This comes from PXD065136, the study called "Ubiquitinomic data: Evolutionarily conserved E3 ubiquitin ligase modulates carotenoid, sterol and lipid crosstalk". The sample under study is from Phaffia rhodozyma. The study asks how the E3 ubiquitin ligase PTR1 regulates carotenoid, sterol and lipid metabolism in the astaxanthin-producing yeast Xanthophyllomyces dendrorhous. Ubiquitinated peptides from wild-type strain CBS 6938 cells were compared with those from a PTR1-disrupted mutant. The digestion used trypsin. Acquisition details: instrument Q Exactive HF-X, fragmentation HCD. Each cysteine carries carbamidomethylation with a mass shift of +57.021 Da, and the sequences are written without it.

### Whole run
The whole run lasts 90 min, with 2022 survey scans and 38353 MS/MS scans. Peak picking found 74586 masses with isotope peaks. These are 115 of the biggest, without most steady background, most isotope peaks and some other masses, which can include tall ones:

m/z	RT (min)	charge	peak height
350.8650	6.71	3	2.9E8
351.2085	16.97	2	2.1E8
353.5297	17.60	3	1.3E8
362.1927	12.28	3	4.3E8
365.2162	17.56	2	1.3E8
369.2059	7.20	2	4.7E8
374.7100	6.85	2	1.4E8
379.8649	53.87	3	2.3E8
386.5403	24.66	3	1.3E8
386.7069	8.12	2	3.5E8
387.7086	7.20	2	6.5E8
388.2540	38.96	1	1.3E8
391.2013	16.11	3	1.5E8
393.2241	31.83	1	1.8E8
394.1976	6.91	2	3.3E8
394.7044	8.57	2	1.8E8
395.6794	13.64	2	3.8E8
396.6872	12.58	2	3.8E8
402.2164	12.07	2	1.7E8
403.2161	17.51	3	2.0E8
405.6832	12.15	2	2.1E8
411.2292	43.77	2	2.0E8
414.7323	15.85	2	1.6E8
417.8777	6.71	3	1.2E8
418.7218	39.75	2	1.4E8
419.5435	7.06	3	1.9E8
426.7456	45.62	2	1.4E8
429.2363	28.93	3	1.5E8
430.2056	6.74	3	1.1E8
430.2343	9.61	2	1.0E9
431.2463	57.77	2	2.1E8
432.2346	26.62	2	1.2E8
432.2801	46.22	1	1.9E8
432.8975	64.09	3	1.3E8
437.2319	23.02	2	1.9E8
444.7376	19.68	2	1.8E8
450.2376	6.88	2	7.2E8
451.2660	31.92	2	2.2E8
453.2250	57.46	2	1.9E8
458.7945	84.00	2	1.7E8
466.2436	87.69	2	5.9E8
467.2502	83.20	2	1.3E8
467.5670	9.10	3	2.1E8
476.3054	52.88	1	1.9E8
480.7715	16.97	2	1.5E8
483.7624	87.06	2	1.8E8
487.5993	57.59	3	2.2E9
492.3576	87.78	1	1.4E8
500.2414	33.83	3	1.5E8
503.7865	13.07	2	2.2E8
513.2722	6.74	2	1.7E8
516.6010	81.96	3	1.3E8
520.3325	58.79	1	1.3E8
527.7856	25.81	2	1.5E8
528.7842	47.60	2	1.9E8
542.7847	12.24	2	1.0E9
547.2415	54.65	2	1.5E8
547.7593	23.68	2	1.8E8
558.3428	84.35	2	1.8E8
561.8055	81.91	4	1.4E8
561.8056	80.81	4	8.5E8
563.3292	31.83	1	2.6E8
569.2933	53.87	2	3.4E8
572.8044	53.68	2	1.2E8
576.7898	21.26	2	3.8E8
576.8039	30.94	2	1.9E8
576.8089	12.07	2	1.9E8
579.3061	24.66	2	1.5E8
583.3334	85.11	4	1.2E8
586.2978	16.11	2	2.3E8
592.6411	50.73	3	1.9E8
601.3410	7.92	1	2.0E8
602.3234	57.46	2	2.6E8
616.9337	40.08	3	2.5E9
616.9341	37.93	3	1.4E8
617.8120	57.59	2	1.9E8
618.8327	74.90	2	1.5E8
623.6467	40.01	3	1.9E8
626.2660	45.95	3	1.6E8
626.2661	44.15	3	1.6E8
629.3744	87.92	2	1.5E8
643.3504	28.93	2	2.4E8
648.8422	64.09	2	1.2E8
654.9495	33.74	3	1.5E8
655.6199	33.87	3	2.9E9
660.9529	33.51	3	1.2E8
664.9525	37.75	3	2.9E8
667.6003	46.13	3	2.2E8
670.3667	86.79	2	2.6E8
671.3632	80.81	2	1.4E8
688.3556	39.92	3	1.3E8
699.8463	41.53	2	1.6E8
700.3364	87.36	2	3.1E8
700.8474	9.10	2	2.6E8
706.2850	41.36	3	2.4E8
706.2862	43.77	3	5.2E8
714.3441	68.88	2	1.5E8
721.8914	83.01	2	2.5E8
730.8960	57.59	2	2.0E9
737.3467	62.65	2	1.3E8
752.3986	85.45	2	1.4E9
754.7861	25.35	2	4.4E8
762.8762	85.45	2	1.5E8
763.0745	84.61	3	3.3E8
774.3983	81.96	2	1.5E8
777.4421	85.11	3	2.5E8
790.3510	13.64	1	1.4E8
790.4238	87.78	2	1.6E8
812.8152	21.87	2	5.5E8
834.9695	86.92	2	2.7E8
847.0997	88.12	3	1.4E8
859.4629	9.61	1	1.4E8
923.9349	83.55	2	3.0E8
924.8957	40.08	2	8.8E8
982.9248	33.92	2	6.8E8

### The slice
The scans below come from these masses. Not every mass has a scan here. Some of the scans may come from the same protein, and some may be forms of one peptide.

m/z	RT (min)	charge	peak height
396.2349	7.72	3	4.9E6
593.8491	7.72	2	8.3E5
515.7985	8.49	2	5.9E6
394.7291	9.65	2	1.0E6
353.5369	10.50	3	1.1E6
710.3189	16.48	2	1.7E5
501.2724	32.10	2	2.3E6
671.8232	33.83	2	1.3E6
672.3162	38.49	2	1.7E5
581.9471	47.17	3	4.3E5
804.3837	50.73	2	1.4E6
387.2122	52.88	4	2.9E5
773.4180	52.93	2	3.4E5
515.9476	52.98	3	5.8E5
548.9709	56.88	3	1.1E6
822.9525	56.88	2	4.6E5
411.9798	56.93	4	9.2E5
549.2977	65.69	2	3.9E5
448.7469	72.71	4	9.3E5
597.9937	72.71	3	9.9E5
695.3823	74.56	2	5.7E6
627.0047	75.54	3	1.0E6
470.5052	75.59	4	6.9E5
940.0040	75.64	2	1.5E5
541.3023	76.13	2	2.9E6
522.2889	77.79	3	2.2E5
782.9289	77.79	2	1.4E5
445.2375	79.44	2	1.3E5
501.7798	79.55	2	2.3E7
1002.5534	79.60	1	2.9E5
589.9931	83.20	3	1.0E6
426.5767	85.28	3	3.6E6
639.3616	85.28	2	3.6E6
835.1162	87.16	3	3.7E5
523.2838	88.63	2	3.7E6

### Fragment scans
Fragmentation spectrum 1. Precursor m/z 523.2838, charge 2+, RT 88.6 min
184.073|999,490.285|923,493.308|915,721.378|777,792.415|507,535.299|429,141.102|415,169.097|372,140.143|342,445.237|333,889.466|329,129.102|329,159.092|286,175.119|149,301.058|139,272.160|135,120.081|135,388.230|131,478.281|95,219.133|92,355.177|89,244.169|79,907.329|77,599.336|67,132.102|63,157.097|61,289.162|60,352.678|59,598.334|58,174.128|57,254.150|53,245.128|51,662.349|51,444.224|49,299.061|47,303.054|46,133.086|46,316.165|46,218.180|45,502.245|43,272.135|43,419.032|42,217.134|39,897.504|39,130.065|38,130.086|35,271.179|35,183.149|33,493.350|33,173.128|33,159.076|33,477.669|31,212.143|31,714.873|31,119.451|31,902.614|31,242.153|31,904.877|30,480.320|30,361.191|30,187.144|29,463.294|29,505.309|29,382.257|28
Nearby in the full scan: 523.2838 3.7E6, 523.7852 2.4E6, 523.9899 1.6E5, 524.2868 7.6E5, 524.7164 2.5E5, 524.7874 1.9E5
Assignment: [Carbamyl]-IPAWFVNR (0.85)
Annotated peaks:
| m/z | ion |
|---|---|
| 175.119 | y1 +R |
| 289.162 | y2 +N |
| 388.230 | y3 +V |
| 535.299 | y4 +F |
| 721.378 | y5 +W |
| 361.191 | y5^2 |
| 792.415 | y6 +A |
| 889.466 | y7 +P |
| 445.237 | y7^2 |
| 157.097 | b1 +[Carbamyl]-I |
| 254.150 | b2 +P |
| 272.135 | y2-17 |
| 352.678 | y5-17^2 |
| 129.102 | a1 |
| 355.177 | internal-PAW |
| 502.245 | internal-PAWF |
| 120.081 | F immonium |
| 159.092 | W immonium |

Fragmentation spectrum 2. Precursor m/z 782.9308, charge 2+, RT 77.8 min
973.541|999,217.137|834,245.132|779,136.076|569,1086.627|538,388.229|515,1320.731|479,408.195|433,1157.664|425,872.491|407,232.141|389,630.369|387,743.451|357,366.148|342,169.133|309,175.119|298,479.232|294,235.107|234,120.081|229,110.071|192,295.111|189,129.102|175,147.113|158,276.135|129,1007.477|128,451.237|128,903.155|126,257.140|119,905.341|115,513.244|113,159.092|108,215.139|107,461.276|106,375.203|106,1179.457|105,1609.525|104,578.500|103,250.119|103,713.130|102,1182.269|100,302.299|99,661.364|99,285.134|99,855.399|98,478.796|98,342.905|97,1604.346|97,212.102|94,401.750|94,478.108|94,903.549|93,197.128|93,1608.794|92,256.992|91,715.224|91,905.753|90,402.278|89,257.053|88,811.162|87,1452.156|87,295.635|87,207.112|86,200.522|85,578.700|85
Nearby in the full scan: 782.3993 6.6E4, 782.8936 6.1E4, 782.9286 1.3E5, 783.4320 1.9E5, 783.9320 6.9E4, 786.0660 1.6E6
Assignment: IMYALTEIK[GG]GVGR (0.99)
Annotated peaks:
| m/z | ion |
|---|---|
| 175.119 | y1 +R |
| 232.141 | y2 +G |
| 388.229 | y4 +GV |
| 630.369 | y5 +K[GG] |
| 743.451 | y6 +I |
| 872.491 | y7 +E |
| 973.541 | y8 +T |
| 1086.627 | y9 +L |
| 1157.664 | y10 +A |
| 1320.731 | y11 +Y |
| 245.132 | b2 +IM |
| 408.195 | b3 +Y |
| 479.232 | b4 +A |
| 217.137 | a2 |
| 451.237 | a4 |
| 197.128 | internal-LT-18 |
| 207.112 | internal-YA-28 |
| 215.139 | internal-LT |
| 235.107 | internal-YA |
| 295.111 | internal-MY |
| 366.148 | internal-MYA |
| 136.076 | Y immonium |

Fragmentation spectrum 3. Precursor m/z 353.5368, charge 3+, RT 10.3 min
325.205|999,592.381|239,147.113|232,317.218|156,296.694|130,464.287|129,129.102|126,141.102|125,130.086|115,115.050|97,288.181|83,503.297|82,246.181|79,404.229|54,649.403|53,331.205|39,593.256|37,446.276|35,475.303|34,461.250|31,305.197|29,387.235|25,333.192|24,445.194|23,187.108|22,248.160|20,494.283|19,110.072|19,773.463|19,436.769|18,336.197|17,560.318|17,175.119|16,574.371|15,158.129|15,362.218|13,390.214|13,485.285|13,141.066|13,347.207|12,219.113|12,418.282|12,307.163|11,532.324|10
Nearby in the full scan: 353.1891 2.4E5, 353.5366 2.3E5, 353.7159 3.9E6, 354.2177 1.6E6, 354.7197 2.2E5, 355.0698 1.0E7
Assignment: ADVDLKK[GG]R (0.50) / ADVDLK[GG]KR (0.40)
These differ only in where the modification sits.
Annotated peaks, taking the likeliest candidate:
| m/z | ion |
|---|---|
| 175.119 | y1 +R |
| 773.463 | y5 |
| 387.235 | y5^2 |
| 436.769 | y6^2 +V |
| 494.283 | y7^2 +D |

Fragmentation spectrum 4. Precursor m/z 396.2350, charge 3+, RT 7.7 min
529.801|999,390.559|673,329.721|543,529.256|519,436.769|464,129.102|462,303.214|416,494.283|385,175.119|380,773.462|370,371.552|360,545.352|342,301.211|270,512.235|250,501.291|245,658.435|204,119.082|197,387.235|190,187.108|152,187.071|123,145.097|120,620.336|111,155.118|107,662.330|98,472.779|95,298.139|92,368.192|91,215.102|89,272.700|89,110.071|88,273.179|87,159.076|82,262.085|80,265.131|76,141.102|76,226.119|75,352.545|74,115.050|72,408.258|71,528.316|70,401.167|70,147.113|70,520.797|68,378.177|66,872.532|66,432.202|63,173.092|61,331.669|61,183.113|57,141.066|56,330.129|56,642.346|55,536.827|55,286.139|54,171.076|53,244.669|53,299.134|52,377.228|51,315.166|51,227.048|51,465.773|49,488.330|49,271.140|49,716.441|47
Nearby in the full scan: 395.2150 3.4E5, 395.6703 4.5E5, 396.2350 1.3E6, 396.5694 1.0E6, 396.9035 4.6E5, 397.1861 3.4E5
Assignment: KADVDLK[GG]KR (0.98)
Annotated peaks:
| m/z | ion |
|---|---|
| 175.119 | y1 +R |
| 303.214 | y2 +K |
| 545.352 | y3 +K[GG] |
| 273.179 | y3^2 |
| 658.435 | y4 +L |
| 329.721 | y4^2 |
| 773.462 | y5 +D |
| 387.235 | y5^2 |
| 872.532 | y6 +V |
| 436.769 | y6^2 |
| 494.283 | y7^2 +D |
| 529.801 | y8^2 +A |
| 315.166 | b3 +KAD |
| 529.256 | b5 +VD |
| 265.131 | b5^2 |
| 642.346 | b6 +L |
| 520.797 | y8-18^2 |
| 183.113 | b2-17 |
| 298.139 | b3-17 |
| 512.235 | b5-17 |
| 390.559 | precursor-17^3 |
| 159.076 | internal-AD-28 |
| 187.071 | internal-AD |
| 187.108 | internal-DV-28 |
| 215.102 | internal-DV |
| 286.139 | internal-ADV |
| 330.129 | internal-DVD |
| 401.167 | internal-ADVD |

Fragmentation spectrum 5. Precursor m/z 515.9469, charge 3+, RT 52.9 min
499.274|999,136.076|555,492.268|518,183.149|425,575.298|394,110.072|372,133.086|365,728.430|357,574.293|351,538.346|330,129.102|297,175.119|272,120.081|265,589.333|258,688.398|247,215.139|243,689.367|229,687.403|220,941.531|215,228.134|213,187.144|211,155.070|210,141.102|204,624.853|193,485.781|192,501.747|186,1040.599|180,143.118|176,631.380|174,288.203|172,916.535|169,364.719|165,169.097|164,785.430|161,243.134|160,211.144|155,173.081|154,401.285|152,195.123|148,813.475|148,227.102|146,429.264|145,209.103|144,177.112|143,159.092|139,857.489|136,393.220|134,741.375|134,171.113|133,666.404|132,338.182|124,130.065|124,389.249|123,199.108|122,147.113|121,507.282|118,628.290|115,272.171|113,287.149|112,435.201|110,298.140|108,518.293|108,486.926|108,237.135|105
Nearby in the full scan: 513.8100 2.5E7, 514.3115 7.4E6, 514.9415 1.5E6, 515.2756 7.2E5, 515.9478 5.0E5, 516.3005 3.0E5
Assignment: APEAHVQFQHILR (0.99)
Annotated peaks:
| m/z | ion |
|---|---|
| 175.119 | y1 +R |
| 288.203 | y2 +L |
| 401.285 | y3 +I |
| 538.346 | y4 +H |
| 666.404 | y5 +Q |
| 813.475 | y6 +F |
| 941.531 | y7 +Q |
| 1040.599 | y8 +V |
| 589.333 | y9^2 +H |
| 624.853 | y10^2 +A |
| 689.367 | y11^2 +E |
| 492.268 | y12^3 +P |
| 169.097 | b2 +AP |
| 298.140 | b3 +E |
| 141.102 | a2 |
| 435.201 | internal-PEAH |
| 110.072 | H immonium |
| 120.081 | F immonium |

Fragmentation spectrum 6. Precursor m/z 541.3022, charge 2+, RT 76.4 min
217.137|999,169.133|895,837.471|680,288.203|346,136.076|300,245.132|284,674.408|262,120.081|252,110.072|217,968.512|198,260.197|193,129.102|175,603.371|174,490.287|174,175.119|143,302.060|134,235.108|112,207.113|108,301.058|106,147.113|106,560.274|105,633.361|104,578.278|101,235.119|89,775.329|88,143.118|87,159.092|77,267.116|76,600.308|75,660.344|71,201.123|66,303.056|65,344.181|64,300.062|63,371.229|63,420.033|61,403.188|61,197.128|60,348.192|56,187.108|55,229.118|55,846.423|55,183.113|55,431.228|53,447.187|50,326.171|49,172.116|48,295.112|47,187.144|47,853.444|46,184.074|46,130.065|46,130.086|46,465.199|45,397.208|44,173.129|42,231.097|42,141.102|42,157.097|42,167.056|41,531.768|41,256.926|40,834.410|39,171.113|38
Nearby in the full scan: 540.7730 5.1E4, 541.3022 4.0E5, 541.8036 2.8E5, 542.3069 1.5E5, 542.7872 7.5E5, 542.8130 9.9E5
Compared with scan 2, this peptide measures about 483.26 Da lighter. The peaks in common include scan 2's b2. Moved by the same mass: that scan's y5 to 147.113 (y1 here), y6 to 260.197 (y2 here), y8 to 490.287 (y4 here), y9 to 603.371 (y5 here), y10 to 674.408 (y6 here).
Assignment: IMYALTEIK (0.99)
Annotated peaks:
| m/z | ion |
|---|---|
| 147.113 | y1 +K |
| 260.197 | y2 +I |
| 490.287 | y4 +TE |
| 603.371 | y5 +L |
| 674.408 | y6 +A |
| 837.471 | y7 +Y |
| 968.512 | y8 +M |
| 245.132 | b2 +IM |
| 129.102 | y1-18 |
| 130.086 | y1-17 |
| 371.229 | y3-18 |
| 217.137 | a2 |
| 207.113 | internal-YA-28 |
| 231.097 | internal-TE |
| 235.108 | internal-YA |
| 267.116 | internal-MY-28 |
| 295.112 | internal-MY |
| 326.171 | internal-LTE-18 |
| 344.181 | internal-LTE |
| 348.192 | internal-YAL |
| 136.076 | Y immonium |

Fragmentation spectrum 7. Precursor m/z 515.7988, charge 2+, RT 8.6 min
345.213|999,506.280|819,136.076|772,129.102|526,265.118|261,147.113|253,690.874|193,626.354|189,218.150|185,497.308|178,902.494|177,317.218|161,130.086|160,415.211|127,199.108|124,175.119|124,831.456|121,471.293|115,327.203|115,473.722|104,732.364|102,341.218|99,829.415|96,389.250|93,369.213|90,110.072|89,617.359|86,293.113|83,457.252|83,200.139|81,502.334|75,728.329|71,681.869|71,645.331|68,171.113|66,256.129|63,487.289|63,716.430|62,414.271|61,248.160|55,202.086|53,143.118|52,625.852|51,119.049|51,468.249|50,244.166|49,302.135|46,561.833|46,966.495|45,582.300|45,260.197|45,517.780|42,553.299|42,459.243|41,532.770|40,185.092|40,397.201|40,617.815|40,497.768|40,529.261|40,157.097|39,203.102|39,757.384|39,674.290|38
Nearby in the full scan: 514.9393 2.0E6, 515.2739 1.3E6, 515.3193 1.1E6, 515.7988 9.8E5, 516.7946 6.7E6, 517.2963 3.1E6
Against scan 4, the neutral mass is about 156.10 Da lighter. Shared peaks include scan 4's b5. Shifted by that mass: scan 4's y2 to 147.113 (y1 here), y3 to 389.250 (y2 here), y4 to 502.334 (y3 here), y5 to 617.359 (y4 here), y6 to 716.430 (y5 here).
Assignment: KADVDLK[GG]K (0.99)
Annotated peaks:
| m/z | ion |
|---|---|
| 147.113 | y1 +K |
| 389.250 | y2 +K[GG] |
| 502.334 | y3 +L |
| 617.359 | y4 +D |
| 716.430 | y5 +V |
| 831.456 | y6 +D |
| 902.494 | y7 +A |
| 200.139 | b2 +KA |
| 529.261 | b5 +DVD |
| 129.102 | y1-18 |
| 130.086 | y1-17 |
| 199.108 | b4-17^2 |
| 256.129 | b5-18^2 |

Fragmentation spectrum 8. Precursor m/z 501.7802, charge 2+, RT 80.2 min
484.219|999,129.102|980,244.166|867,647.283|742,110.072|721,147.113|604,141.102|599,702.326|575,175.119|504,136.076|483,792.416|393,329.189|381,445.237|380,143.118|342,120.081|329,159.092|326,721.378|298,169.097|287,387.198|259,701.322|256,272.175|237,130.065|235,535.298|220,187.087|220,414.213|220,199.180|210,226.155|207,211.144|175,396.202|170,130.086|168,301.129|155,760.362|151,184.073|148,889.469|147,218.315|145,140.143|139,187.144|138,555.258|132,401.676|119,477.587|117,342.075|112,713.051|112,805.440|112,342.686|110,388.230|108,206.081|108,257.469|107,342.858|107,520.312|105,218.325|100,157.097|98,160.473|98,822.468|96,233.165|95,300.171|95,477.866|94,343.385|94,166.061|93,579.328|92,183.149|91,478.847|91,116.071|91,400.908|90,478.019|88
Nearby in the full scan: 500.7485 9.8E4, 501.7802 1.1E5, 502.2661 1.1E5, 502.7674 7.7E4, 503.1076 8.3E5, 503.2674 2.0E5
Relative to scan 1, the neutral mass is about 43.01 Da lighter. Shared peaks include that scan's y1, y3, y4, y5, y6, y7 and y7^2. Moved by the same mass: that scan's b2 to 211.144.
Assignment: IPAWFVNR (0.99)
Annotated peaks:
| m/z | ion |
|---|---|
| 175.119 | y1 +R |
| 388.230 | y3 +VN |
| 535.298 | y4 +F |
| 721.378 | y5 +W |
| 792.416 | y6 +A |
| 889.469 | y7 +P |
| 445.237 | y7^2 |
| 211.144 | b2 +IP |
| 183.149 | a2 |
| 120.081 | F immonium |
| 159.092 | W immonium |

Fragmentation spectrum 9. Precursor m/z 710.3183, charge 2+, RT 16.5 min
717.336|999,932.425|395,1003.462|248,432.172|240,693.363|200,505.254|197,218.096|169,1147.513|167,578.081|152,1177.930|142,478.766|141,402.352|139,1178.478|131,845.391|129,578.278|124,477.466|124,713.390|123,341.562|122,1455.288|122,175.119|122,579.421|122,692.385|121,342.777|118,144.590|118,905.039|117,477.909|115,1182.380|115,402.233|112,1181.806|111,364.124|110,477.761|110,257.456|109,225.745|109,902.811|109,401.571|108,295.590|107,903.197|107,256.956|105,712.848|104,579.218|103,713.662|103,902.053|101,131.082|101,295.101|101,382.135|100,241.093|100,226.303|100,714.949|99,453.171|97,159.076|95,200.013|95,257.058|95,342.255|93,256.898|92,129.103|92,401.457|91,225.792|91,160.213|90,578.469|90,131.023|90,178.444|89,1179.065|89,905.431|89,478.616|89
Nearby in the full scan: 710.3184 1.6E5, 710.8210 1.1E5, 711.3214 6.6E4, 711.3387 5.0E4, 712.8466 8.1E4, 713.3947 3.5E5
Assignment: SANGSASQPDMQAR (0.99)
Annotated peaks:
| m/z | ion |
|---|---|
| 175.119 | y1 +R |
| 505.254 | y4 +MQA |
| 717.336 | y6 +PD |
| 845.391 | y7 +Q |
| 932.425 | y8 +S |
| 1003.462 | y9 +A |
| 1147.513 | y11 +GS |
| 159.076 | b2 +SA |
| 131.082 | a2 |

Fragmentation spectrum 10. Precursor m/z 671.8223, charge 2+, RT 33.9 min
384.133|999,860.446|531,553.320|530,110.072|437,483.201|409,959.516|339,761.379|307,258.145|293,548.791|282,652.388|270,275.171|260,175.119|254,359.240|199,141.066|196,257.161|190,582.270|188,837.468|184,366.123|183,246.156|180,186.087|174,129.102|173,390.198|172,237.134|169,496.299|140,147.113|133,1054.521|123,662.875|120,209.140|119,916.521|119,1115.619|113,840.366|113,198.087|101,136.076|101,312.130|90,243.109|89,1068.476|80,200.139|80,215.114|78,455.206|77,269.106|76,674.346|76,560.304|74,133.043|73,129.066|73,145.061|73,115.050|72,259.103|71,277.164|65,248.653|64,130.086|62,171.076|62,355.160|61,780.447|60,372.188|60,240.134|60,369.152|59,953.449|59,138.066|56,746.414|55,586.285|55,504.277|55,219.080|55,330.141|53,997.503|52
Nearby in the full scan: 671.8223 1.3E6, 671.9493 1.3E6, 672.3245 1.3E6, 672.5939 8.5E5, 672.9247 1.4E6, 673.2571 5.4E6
Assignment: DMHVVSNGIDQK (0.99)
Annotated peaks:
| m/z | ion |
|---|---|
| 147.113 | y1 +K |
| 275.171 | y2 +Q |
| 390.198 | y3 +D |
| 560.304 | y5 +GI |
| 674.346 | y6 +N |
| 761.379 | y7 +S |
| 860.446 | y8 +V |
| 959.516 | y9 +V |
| 548.791 | y10^2 +H |
| 384.133 | b3 +DMH |
| 483.201 | b4 +V |
| 582.270 | b5 +V |
| 840.366 | b8 +SNG |
| 953.449 | b9 +I |
| 1068.476 | b10 +D |
| 129.102 | y1-18 |
| 130.086 | y1-17 |
| 257.161 | y2-18 |
| 258.145 | y2-17 |
| 372.188 | y3-18 |
| 366.123 | b3-18 |
| 219.080 | a2 |
| 455.206 | a4 |
| 209.140 | internal-HV-28 |
| 237.134 | internal-HV |
| 259.103 | internal-SNG |
| 269.106 | internal-MH |
| 110.072 | H immonium |

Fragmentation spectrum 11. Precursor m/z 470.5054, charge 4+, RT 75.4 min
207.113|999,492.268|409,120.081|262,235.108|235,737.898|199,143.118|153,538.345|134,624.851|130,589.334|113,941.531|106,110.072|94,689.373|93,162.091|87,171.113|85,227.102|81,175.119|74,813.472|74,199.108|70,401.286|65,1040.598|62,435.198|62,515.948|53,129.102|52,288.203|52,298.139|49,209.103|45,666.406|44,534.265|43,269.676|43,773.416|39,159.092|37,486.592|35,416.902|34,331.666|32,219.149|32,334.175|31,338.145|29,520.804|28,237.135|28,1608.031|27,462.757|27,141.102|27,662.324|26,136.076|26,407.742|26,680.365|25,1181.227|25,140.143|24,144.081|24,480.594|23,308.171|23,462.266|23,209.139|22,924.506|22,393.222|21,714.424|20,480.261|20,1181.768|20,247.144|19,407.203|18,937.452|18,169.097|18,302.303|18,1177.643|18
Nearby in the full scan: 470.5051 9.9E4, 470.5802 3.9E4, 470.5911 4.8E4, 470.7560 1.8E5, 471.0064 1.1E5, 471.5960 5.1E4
Compared with scan 5, the neutral mass is about 333.17 Da heavier. Recurring here: that scan's y5, y6, y7, y8, y9^2, y10^2, y11^2 and y12^3.
Assignment: SFVAPEAHVQFQHILR (0.99)
Annotated peaks:
| m/z | ion |
|---|---|
| 175.119 | y1 +R |
| 288.203 | y2 +L |
| 401.286 | y3 +I |
| 538.345 | y4 +H |
| 269.676 | y4^2 |
| 666.406 | y5 +Q |
| 813.472 | y6 +F |
| 941.531 | y7 +Q |
| 1040.598 | y8 +V |
| 520.804 | y8^2 |
| 589.334 | y9^2 +H |
| 393.222 | y9^3 |
| 624.851 | y10^2 +A |
| 416.902 | y10^3 |
| 689.373 | y11^2 +E |
| 737.898 | y12^2 +P |
| 492.268 | y12^3 |
| 773.416 | y13^2 +A |
| 515.948 | y13^3 |
| 235.108 | b2 +SF |
| 334.175 | b3 +V |
| 924.506 | y7-17 |
| 462.757 | y7-17^2 |
| 680.365 | y11-18^2 |
| 662.324 | b12-18^2 |
| 207.113 | a2 |
| 141.102 | internal-AP-28 |
| 143.118 | internal-VA-28 |
| 169.097 | internal-AP |
| 171.113 | internal-VA |
| 199.108 | internal-PE-28 |
| 209.103 | internal-AH |
| 209.139 | internal-HV-28 |
| 219.149 | internal-FV-28 |
| 227.102 | internal-PE |
| 237.135 | internal-HV |
| 247.144 | internal-FV |
| 298.139 | internal-APE |
| 308.171 | internal-AHV |
| 338.145 | internal-EAH |
| 435.198 | internal-PEAH |
| 534.265 | internal-PEAHV |
| 110.072 | H immonium |
| 120.081 | F immonium |

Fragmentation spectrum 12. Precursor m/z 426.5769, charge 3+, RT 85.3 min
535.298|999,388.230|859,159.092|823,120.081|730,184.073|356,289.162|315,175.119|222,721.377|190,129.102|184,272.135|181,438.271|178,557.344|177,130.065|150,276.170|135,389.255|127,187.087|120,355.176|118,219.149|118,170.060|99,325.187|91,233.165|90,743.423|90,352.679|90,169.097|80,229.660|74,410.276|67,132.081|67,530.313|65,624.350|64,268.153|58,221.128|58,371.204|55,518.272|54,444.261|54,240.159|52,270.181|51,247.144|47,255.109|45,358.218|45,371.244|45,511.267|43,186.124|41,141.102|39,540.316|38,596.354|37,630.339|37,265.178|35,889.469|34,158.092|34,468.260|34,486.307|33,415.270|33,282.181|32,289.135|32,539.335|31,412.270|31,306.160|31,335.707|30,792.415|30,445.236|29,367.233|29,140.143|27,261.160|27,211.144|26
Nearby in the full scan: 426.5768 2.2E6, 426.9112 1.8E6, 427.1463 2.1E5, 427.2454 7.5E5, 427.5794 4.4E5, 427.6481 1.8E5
Compared with scan 8, this peptide measures about 275.16 Da heavier. The peaks in common include that scan's y1, y3, y4, y5, y6, y7 and y7^2. Shifted by that mass: scan 8's b2 to 486.307 (b4 here).
Assignment: FKIPAWFVNR (0.99)
Annotated peaks:
| m/z | ion |
|---|---|
| 175.119 | y1 +R |
| 289.162 | y2 +N |
| 388.230 | y3 +V |
| 535.298 | y4 +F |
| 268.153 | y4^2 |
| 721.377 | y5 +W |
| 792.415 | y6 +A |
| 889.469 | y7 +P |
| 445.236 | y7^2 |
| 276.170 | b2 +FK |
| 389.255 | b3 +I |
| 486.307 | b4 +P |
| 557.344 | b5 +A |
| 743.423 | b6 +W |
| 158.092 | y1-17 |
| 272.135 | y2-17 |
| 371.204 | y3-17 |
| 518.272 | y4-17 |
| 352.679 | y5-17^2 |
| 371.244 | b3-18 |
| 186.124 | b3-18^2 |
| 539.335 | b5-18 |
| 540.316 | b5-17 |
| 141.102 | internal-PA-28 |
| 169.097 | internal-PA |
| 211.144 | internal-IP |
| 219.149 | internal-FV-28 |
| 247.144 | internal-FV |
| 282.181 | internal-IPA |
| 355.176 | internal-PAW |
| 410.276 | internal-KIPA |
| 468.260 | internal-IPAW |
| 120.081 | F immonium |
| 159.092 | W immonium |

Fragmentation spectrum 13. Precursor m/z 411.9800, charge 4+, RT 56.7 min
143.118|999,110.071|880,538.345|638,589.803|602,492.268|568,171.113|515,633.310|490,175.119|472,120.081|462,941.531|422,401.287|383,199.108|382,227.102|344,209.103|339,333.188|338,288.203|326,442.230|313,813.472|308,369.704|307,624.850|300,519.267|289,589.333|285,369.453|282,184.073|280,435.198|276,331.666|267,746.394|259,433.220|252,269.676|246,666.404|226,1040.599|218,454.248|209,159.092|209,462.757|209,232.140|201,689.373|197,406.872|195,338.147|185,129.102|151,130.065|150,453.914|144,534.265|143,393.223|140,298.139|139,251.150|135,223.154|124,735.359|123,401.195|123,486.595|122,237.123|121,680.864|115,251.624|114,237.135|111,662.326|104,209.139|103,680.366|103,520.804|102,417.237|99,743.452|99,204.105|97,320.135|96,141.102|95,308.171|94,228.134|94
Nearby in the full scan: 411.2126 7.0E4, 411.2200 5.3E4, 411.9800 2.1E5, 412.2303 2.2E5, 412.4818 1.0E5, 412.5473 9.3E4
Against scan 5, the neutral mass is about 99.07 Da heavier. Recurring here: that scan's y5, y6, y7, y8, y9^2, y10^2, y11^2 and y12^3.
Assignment: VAPEAHVQFQHILR (0.99)
Annotated peaks:
| m/z | ion |
|---|---|
| 175.119 | y1 +R |
| 288.203 | y2 +L |
| 401.287 | y3 +I |
| 538.345 | y4 +H |
| 269.676 | y4^2 |
| 666.404 | y5 +Q |
| 813.472 | y6 +F |
| 941.531 | y7 +Q |
| 1040.599 | y8 +V |
| 520.804 | y8^2 |
| 589.333 | y9^2 +H |
| 393.223 | y9^3 |
| 624.850 | y10^2 +A |
| 689.373 | y11^2 +E |
| 492.268 | y12^3 +P |
| 369.453 | y12^4 |
| 171.113 | b2 +VA |
| 462.757 | y7-17^2 |
| 680.366 | y11-18^2 |
| 680.864 | y11-17^2 |
| 143.118 | a2 |
| 199.108 | internal-PE-28 |
| 209.103 | internal-AH |
| 209.139 | internal-HV-28 |
| 223.154 | internal-HI-28 |
| 227.102 | internal-PE |
| 228.134 | internal-VQ |
| 237.135 | internal-HV |
| 251.150 | internal-HI |
| 298.139 | internal-APE |
| 308.171 | internal-AHV |
| 320.135 | internal-EAH-18 |
| 338.147 | internal-EAH |
| 435.198 | internal-PEAH |
| 534.265 | internal-PEAHV |
| 662.326 | internal-PEAHVQ |
| 110.071 | H immonium |
| 120.081 | F immonium |
| 369.704 | y12^4 isotope |

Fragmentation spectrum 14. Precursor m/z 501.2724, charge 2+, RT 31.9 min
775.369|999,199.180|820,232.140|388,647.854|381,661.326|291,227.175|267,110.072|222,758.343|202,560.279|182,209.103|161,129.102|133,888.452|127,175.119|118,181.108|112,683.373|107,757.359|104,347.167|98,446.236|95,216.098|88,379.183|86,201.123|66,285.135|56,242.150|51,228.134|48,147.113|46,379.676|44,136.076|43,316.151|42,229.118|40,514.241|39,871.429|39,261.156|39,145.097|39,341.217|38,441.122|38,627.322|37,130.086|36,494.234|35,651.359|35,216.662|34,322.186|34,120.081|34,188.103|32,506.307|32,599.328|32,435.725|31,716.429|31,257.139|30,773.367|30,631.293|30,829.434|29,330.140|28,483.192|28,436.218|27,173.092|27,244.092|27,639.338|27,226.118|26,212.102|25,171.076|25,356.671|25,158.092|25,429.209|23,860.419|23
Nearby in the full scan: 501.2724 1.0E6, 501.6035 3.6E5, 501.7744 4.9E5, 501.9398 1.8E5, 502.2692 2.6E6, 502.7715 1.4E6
Assignment: LLNTNVDGR (0.99)
Annotated peaks:
| m/z | ion |
|---|---|
| 175.119 | y1 +R |
| 232.140 | y2 +G |
| 347.167 | y3 +D |
| 446.236 | y4 +V |
| 560.279 | y5 +N |
| 661.326 | y6 +T |
| 775.369 | y7 +N |
| 888.452 | y8 +L |
| 227.175 | b2 +LL |
| 341.217 | b3 +N |
| 158.092 | y1-17 |
| 330.140 | y3-17 |
| 429.209 | y4-17 |
| 757.359 | y7-18 |
| 758.343 | y7-17 |
| 379.183 | y7-18^2 |
| 379.676 | y7-17^2 |
| 871.429 | y8-17 |
| 435.725 | y8-18^2 |
| 436.218 | y8-17^2 |
| 199.180 | a2 |
| 188.103 | internal-NT-28 |
| 216.098 | internal-NT |
| 228.134 | internal-LN |

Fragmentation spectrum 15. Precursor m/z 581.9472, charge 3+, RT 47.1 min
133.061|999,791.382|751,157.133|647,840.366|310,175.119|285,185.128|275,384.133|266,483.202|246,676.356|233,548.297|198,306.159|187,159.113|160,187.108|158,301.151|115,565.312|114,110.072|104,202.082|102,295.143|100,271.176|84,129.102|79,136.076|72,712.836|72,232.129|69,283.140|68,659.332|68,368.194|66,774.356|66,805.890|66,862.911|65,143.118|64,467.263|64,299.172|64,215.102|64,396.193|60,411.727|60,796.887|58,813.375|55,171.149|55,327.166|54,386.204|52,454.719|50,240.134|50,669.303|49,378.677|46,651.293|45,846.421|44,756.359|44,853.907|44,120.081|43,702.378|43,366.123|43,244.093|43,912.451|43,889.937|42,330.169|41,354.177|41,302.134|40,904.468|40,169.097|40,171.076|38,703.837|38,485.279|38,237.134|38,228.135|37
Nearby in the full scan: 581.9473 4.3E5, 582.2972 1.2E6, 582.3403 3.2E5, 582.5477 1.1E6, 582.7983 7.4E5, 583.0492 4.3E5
Against scan 10, the neutral mass is about 401.19 Da heavier. Recurring here: scan 10's b3, b4 and b8. Moved by the same mass: that scan's y1 to 548.297 (y3 here), y2 to 676.356 (y4 here), y3 to 791.382 (y5 here).
Assignment: DMHVVSNGIDQK[GG]MR (0.99)
Annotated peaks:
| m/z | ion |
|---|---|
| 175.119 | y1 +R |
| 306.159 | y2 +M |
| 548.297 | y3 +K[GG] |
| 676.356 | y4 +Q |
| 791.382 | y5 +D |
| 396.193 | y5^2 |
| 904.468 | y6 +I |
| 384.133 | b3 +DMH |
| 483.202 | b4 +V |
| 669.303 | b6 +VS |
| 840.366 | b8 +NG |
| 659.332 | y4-17 |
| 330.169 | y4-17^2 |
| 774.356 | y5-17 |
| 805.890 | y13-18^2 |
| 366.123 | b3-18 |
| 651.293 | b6-18 |
| 283.140 | internal-VSN-18 |
| 301.151 | internal-VSN |
| 110.072 | H immonium |

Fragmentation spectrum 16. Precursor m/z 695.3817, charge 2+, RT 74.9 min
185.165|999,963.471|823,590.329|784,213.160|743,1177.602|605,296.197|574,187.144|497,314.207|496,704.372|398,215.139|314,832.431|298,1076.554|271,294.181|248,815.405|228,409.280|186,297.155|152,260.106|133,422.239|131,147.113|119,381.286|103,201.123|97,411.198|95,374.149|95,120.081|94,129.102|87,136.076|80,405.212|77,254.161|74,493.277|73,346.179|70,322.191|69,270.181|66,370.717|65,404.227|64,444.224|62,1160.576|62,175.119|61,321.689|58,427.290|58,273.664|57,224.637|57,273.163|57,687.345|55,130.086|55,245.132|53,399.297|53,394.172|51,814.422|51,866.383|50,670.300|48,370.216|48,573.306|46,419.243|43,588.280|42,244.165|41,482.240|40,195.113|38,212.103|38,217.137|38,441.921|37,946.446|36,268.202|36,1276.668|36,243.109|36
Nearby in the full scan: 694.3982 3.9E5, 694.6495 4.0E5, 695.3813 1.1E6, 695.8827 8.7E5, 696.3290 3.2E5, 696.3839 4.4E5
Assignment: IVTIMQNPAQFK (0.99)
Annotated peaks:
| m/z | ion |
|---|---|
| 147.113 | y1 +K |
| 294.181 | y2 +F |
| 422.239 | y3 +Q |
| 493.277 | y4 +A |
| 590.329 | y5 +P |
| 704.372 | y6 +N |
| 832.431 | y7 +Q |
| 963.471 | y8 +M |
| 482.240 | y8^2 |
| 1076.554 | y9 +I |
| 1177.602 | y10 +T |
| 1276.668 | y11 +V |
| 213.160 | b2 +IV |
| 314.207 | b3 +T |
| 427.290 | b4 +I |
| 129.102 | y1-18 |
| 130.086 | y1-17 |
| 404.227 | y3-18 |
| 405.212 | y3-17 |
| 573.306 | y5-17 |
| 687.345 | y6-17 |
| 815.405 | y7-17 |
| 946.446 | y8-17 |
| 1160.576 | y10-17 |
| 296.197 | b3-18 |
| 409.280 | b4-18 |
| 185.165 | a2 |
| 399.297 | a4 |
| 187.144 | internal-TI-28 |
| 201.123 | internal-VT |
| 212.103 | internal-NP |
| 215.139 | internal-TI |
| 217.137 | internal-IM-28 |
| 243.109 | internal-QN |
| 245.132 | internal-IM |
| 260.106 | internal-MQ |
| 297.155 | internal-PAQ |
| 346.179 | internal-TIM |
| 374.149 | internal-MQN |
| 411.198 | internal-QNPA |
| 444.224 | internal-PAQF |
| 120.081 | F immonium |

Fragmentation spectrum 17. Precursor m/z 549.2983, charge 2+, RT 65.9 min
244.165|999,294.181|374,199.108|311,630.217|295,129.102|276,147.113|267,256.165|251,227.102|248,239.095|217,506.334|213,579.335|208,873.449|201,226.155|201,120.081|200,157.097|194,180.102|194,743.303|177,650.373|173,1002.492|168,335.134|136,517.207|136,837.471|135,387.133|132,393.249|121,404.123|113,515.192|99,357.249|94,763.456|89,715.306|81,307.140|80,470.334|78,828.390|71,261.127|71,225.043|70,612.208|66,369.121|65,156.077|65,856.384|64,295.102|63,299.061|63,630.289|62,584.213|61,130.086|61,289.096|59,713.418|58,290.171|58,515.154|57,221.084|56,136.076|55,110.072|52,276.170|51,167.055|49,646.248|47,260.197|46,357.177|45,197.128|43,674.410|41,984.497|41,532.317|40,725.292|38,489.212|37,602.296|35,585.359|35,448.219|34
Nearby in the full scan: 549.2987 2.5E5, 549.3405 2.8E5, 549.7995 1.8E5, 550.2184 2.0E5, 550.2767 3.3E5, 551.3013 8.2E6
Relative to scan 6, this peptide measures about 15.99 Da heavier. The peaks in common include that scan's y1, y2, y6 and y7. Shifted by that mass: scan 6's b2 to 261.127, y8 to 984.497.
Assignment: IM[Oxidation]YALTEIK (0.90)
Annotated peaks:
| m/z | ion |
|---|---|
| 147.113 | y1 +K |
| 260.197 | y2 +I |
| 674.410 | y6 |
| 837.471 | y7 +Y |
| 984.497 | y8 +M[Oxidation] |
| 261.127 | b2 +IM[Oxidation] |
| 129.102 | y1-18 |
| 130.086 | y1-17 |
| 585.359 | y5-18 |
| 197.128 | b2-64 |
| 136.076 | Y immonium |

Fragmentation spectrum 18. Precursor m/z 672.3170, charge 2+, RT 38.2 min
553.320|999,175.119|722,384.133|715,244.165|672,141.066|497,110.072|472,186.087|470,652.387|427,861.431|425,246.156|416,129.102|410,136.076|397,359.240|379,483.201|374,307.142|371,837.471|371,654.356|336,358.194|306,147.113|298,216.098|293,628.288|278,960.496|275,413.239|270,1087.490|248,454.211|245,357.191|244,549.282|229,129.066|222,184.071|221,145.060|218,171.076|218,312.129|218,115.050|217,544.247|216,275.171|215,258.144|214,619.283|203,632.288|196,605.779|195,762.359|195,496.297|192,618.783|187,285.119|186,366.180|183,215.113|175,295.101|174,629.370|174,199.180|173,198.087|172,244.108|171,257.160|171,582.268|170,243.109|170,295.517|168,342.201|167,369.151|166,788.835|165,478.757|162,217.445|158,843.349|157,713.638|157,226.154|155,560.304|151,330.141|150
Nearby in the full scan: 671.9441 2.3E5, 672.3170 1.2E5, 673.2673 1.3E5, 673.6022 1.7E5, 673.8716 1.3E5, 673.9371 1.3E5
Relative to scan 10, the neutral mass is about 0.99 Da heavier. Shared peaks include that scan's b3, b4, b5, y1, y2 and y5. Moved by the same mass, divided by the ion's charge: scan 10's y7 to 762.359, y8 to 861.431, y9 to 960.496, y10^2 to 549.282.
Assignment: DMHVVSN[Deamidated]GIDQK (0.95)
Annotated peaks:
| m/z | ion |
|---|---|
| 147.113 | y1 +K |
| 275.171 | y2 +Q |
| 560.304 | y5 +GID |
| 762.359 | y7 +SN[Deamidated] |
| 861.431 | y8 +V |
| 960.496 | y9 +V |
| 549.282 | y10^2 +H |
| 384.133 | b3 +DMH |
| 483.201 | b4 +V |
| 582.268 | b5 +V |
| 129.102 | y1-18 |
| 257.160 | y2-18 |
| 258.144 | y2-17 |
| 110.072 | H immonium |

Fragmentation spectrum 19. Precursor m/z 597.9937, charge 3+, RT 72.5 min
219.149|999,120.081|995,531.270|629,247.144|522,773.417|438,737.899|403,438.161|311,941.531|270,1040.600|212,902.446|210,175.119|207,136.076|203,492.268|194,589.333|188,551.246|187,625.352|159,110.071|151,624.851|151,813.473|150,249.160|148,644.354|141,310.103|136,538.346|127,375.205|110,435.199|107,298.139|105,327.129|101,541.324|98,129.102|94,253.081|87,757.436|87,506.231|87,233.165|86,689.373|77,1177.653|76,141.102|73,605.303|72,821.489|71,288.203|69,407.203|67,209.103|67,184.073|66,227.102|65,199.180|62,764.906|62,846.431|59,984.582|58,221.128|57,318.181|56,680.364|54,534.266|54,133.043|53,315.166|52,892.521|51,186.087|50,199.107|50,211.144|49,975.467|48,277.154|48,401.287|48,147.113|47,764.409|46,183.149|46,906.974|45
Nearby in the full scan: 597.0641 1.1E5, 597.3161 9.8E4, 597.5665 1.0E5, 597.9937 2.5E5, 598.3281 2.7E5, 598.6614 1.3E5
Compared with scan 11, the neutral mass is about 87.03 Da lighter. The peaks in common include scan 11's y7, y8, y9^2, y10^2, y11^2, y12^2, y12^3 and y13^2. Moved by the same mass: that scan's b3 to 247.144 (b2 here).
Assignment: FVAPEAHVQFQHILR (0.99)
Annotated peaks:
| m/z | ion |
|---|---|
| 175.119 | y1 +R |
| 288.203 | y2 +L |
| 401.287 | y3 +I |
| 538.346 | y4 +H |
| 813.473 | y6 +FQ |
| 941.531 | y7 +Q |
| 1040.600 | y8 +V |
| 1177.653 | y9 +H |
| 589.333 | y9^2 |
| 624.851 | y10^2 +A |
| 689.373 | y11^2 +E |
| 737.899 | y12^2 +P |
| 492.268 | y12^3 |
| 773.417 | y13^2 +A |
| 247.144 | b2 +FV |
| 318.181 | b3 +A |
| 680.364 | y11-18^2 |
| 764.409 | y13-18^2 |
| 764.906 | y13-17^2 |
| 219.149 | a2 |
| 199.107 | internal-PE-28 |
| 209.103 | internal-AH |
| 227.102 | internal-PE |
| 298.139 | internal-APE |
| 375.205 | internal-VQF |
| 435.199 | internal-PEAH |
| 534.266 | internal-PEAHV |
| 110.071 | H immonium |
| 120.081 | F immonium |
| 625.352 | y10^2 isotope |

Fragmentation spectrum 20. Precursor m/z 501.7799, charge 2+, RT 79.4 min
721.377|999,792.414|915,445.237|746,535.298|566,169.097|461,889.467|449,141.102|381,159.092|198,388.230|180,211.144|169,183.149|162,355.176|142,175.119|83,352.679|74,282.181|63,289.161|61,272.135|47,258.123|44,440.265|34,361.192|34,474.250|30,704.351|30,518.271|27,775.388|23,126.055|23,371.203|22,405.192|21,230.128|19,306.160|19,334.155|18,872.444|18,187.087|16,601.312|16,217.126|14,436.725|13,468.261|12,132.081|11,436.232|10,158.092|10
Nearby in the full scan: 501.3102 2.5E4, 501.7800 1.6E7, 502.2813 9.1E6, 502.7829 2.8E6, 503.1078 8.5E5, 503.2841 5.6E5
Same precursor as scan 8. Shared peaks include scan 8's b2, y1, y3, y4, y5, y6, y7 and y7^2.
Assignment: IPAWFVNR (0.99)
Annotated peaks:
| m/z | ion |
|---|---|
| 175.119 | y1 +R |
| 289.161 | y2 +N |
| 388.230 | y3 +V |
| 535.298 | y4 +F |
| 721.377 | y5 +W |
| 361.192 | y5^2 |
| 792.414 | y6 +A |
| 889.467 | y7 +P |
| 445.237 | y7^2 |
| 211.144 | b2 +IP |
| 282.181 | b3 +A |
| 468.261 | b4 +W |
| 158.092 | y1-17 |
| 272.135 | y2-17 |
| 371.203 | y3-17 |
| 518.271 | y4-17 |
| 704.351 | y5-17 |
| 352.679 | y5-17^2 |
| 775.388 | y6-17 |
| 872.444 | y7-17 |
| 436.725 | y7-17^2 |
| 183.149 | a2 |
| 440.265 | a4 |
| 141.102 | internal-PA-28 |
| 169.097 | internal-PA |
| 230.128 | internal-AW-28 |
| 258.123 | internal-AW |
| 306.160 | internal-WF-28 |
| 334.155 | internal-WF |
| 355.176 | internal-PAW |
| 405.192 | internal-AWF |
| 601.312 | internal-PAWFV |
| 159.092 | W immonium |

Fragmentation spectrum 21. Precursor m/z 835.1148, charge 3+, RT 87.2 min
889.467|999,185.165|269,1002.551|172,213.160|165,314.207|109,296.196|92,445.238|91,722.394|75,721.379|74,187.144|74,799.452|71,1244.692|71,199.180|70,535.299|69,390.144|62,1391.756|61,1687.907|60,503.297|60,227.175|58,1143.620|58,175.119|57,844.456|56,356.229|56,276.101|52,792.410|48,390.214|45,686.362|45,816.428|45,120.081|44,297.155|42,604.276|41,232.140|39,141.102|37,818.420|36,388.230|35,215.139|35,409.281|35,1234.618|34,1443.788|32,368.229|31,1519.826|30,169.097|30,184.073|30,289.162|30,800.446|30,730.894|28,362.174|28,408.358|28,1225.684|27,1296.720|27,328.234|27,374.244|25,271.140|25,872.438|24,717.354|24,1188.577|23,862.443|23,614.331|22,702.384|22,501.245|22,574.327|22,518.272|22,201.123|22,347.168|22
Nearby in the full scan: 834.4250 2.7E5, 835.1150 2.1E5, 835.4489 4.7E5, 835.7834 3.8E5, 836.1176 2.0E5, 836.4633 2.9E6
Relative to scan 12, this peptide measures about 1225.61 Da heavier. The peaks in common include scan 12's y1, y2, y3, y4, y5, y6, y7 and y7^2.
Assignment: IVTIM[Oxidation]QNPAQFK[GG]IPAWFVNR (0.99)
Annotated peaks:
| m/z | ion |
|---|---|
| 175.119 | y1 +R |
| 289.162 | y2 +N |
| 388.230 | y3 +V |
| 535.299 | y4 +F |
| 721.379 | y5 +W |
| 792.410 | y6 +A |
| 889.467 | y7 +P |
| 445.238 | y7^2 |
| 1002.551 | y8 +I |
| 1244.692 | y9 +K[GG] |
| 1391.756 | y10 +F |
| 1519.826 | y11 +Q |
| 1687.907 | y13 +PA |
| 844.456 | y13^2 |
| 213.160 | b2 +IV |
| 314.207 | b3 +T |
| 574.327 | b5 +IM[Oxidation] |
| 702.384 | b6 +Q |
| 816.428 | b7 +N |
| 518.272 | y4-17 |
| 872.438 | y7-17 |
| 614.331 | y9-17^2 |
| 296.196 | b3-18 |
| 409.281 | b4-18 |
| 185.165 | a2 |
| 141.102 | internal-PA-28 |
| 169.097 | internal-PA |
| 187.144 | internal-TI-28 |
| 201.123 | internal-VT |
| 215.139 | internal-TI |
| 276.101 | internal-M[Oxidation]Q |
| 297.155 | internal-PAQ |
| 328.234 | internal-K[GG]I-28 |
| 356.229 | internal-K[GG]I |
| 362.174 | internal-TIM[Oxidation] |
| 390.144 | internal-M[Oxidation]QN |
| 390.214 | internal-FK[GG] |
| 503.297 | internal-FK[GG]I |
| 686.362 | internal-PAQFK[GG] |
| 120.081 | F immonium |

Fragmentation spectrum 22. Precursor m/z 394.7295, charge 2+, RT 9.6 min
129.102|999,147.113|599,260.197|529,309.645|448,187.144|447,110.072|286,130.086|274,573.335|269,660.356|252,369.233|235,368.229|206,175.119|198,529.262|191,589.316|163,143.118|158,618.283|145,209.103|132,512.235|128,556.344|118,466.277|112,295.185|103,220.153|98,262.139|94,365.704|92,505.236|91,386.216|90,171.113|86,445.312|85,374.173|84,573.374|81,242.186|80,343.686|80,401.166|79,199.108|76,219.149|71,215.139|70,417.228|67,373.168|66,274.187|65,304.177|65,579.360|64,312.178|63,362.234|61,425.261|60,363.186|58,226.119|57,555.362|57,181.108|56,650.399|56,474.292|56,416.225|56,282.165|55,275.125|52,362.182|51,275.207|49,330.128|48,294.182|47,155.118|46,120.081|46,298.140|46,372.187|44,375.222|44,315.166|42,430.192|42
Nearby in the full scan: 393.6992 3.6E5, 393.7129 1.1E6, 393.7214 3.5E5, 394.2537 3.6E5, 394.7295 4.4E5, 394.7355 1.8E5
Compared with scan 7, this peptide measures about 242.14 Da lighter. Recurring here: scan 7's b5 and y1. Shifted by that mass: that scan's y3 to 260.197 (y2 here), y4 to 375.222 (y3 here), y5 to 474.292 (y4 here), y6 to 589.316 (y5 here), y7 to 660.356 (y6 here).
Assignment: KADVDLK (0.99)
Annotated peaks:
| m/z | ion |
|---|---|
| 147.113 | y1 +K |
| 260.197 | y2 +L |
| 375.222 | y3 +D |
| 474.292 | y4 +V |
| 589.316 | y5 +D |
| 660.356 | y6 +A |
| 315.166 | b3 +KAD |
| 529.262 | b5 +VD |
| 129.102 | y1-18 |
| 130.086 | y1-17 |
| 242.186 | y2-18 |
| 298.140 | b3-17 |
| 199.108 | b4-17^2 |
| 512.235 | b5-17 |
| 386.216 | precursor-17^2 |
| 330.128 | internal-DVD |
| 401.166 | internal-ADVD |

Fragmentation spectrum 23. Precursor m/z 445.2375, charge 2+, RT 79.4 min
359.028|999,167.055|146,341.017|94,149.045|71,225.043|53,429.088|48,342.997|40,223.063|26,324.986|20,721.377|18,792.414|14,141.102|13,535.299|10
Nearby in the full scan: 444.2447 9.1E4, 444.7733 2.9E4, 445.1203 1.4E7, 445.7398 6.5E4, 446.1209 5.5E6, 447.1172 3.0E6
Relative to scan 20, the neutral mass is about 113.08 Da lighter. Recurring here: scan 20's y4, y5 and y6.
Assignment: PAWFVNR (0.90)
Annotated peaks:
| m/z | ion |
|---|---|
| 535.299 | y4 |
| 721.377 | y5 +W |
| 792.414 | y6 +A |
| 141.102 | a2 |

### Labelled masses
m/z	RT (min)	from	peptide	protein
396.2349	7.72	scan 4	KADVDLK[GG]KR	40s ribosomal protein s18 (A0A0F7SU66)
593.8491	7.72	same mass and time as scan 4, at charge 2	KADVDLK[GG]KR	40s ribosomal protein s18 (A0A0F7SU66)
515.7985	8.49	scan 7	KADVDLK[GG]K	40s ribosomal protein s18 (A0A0F7SU66)
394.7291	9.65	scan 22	KADVDLK	40s ribosomal protein s18 (A0A0F7SU66)
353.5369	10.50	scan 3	ADVDLKK[GG]R (site uncertain)	40s ribosomal protein s18 (A0A0F7SU66)
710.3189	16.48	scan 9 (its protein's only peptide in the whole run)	SANGSASQPDMQAR	Mitochondrial import inner membrane translocase subunit (A0A0F7SKJ5) (rests on one peptide)
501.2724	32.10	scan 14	LLNTNVDGR	40s ribosomal protein s18 (A0A0F7SU66)
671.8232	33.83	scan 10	DMHVVSNGIDQK	40s ribosomal protein s18 (A0A0F7SU66)
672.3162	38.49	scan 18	DMHVVSN[Deamidated]GIDQK	40s ribosomal protein s18 (A0A0F7SU66)
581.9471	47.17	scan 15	DMHVVSNGIDQK[GG]MR	40s ribosomal protein s18 (A0A0F7SU66)
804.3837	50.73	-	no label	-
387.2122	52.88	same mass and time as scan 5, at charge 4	APEAHVQFQHILR	40s ribosomal protein s18 (A0A0F7SU66)
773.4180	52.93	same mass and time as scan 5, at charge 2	APEAHVQFQHILR	40s ribosomal protein s18 (A0A0F7SU66)
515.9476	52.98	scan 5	APEAHVQFQHILR	40s ribosomal protein s18 (A0A0F7SU66)
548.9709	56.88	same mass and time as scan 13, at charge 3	VAPEAHVQFQHILR	40s ribosomal protein s18 (A0A0F7SU66)
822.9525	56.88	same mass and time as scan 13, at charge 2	VAPEAHVQFQHILR	40s ribosomal protein s18 (A0A0F7SU66)
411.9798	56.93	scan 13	VAPEAHVQFQHILR	40s ribosomal protein s18 (A0A0F7SU66)
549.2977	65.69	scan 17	IM[Oxidation]YALTEIK	40s ribosomal protein s18 (A0A0F7SU66)
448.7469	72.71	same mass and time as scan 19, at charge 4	FVAPEAHVQFQHILR	40s ribosomal protein s18 (A0A0F7SU66)
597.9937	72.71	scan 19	FVAPEAHVQFQHILR	40s ribosomal protein s18 (A0A0F7SU66)
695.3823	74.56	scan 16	IVTIMQNPAQFK	40s ribosomal protein s18 (A0A0F7SU66)
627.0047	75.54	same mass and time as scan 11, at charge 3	SFVAPEAHVQFQHILR	40s ribosomal protein s18 (A0A0F7SU66)
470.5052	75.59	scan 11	SFVAPEAHVQFQHILR	40s ribosomal protein s18 (A0A0F7SU66)
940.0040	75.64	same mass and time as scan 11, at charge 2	SFVAPEAHVQFQHILR	40s ribosomal protein s18 (A0A0F7SU66)
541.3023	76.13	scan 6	IMYALTEIK	40s ribosomal protein s18 (A0A0F7SU66)
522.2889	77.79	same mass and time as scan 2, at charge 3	IMYALTEIK[GG]GVGR	40s ribosomal protein s18 (A0A0F7SU66)
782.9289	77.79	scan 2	IMYALTEIK[GG]GVGR	40s ribosomal protein s18 (A0A0F7SU66)
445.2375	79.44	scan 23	PAWFVNR	40s ribosomal protein s18 (A0A0F7SU66)
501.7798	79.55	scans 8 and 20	IPAWFVNR	40s ribosomal protein s18 (A0A0F7SU66)
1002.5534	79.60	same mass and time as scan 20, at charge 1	IPAWFVNR	40s ribosomal protein s18 (A0A0F7SU66)
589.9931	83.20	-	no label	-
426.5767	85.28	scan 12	FKIPAWFVNR	40s ribosomal protein s18 (A0A0F7SU66)
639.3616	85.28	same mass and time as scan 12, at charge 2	FKIPAWFVNR	40s ribosomal protein s18 (A0A0F7SU66)
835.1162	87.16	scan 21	IVTIM[Oxidation]QNPAQFK[GG]IPAWFVNR	40s ribosomal protein s18 (A0A0F7SU66)
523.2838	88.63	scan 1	[Carbamyl]-IPAWFVNR	40s ribosomal protein s18 (A0A0F7SU66)

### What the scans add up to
- Scans 1, 2, 3, 4, 5, 6, 7, 8, 10, 11, 12, 13, 14, 15, 16, 17, 18, 19, 20, 21, 22 and 23: 18 peptides of 40s ribosomal protein s18 (A0A0F7SU66, Phaffia rhodozyma). These scans cover residues 60-84, 87-99, 108-116, 128-147 and 156-169 of its 212 residues.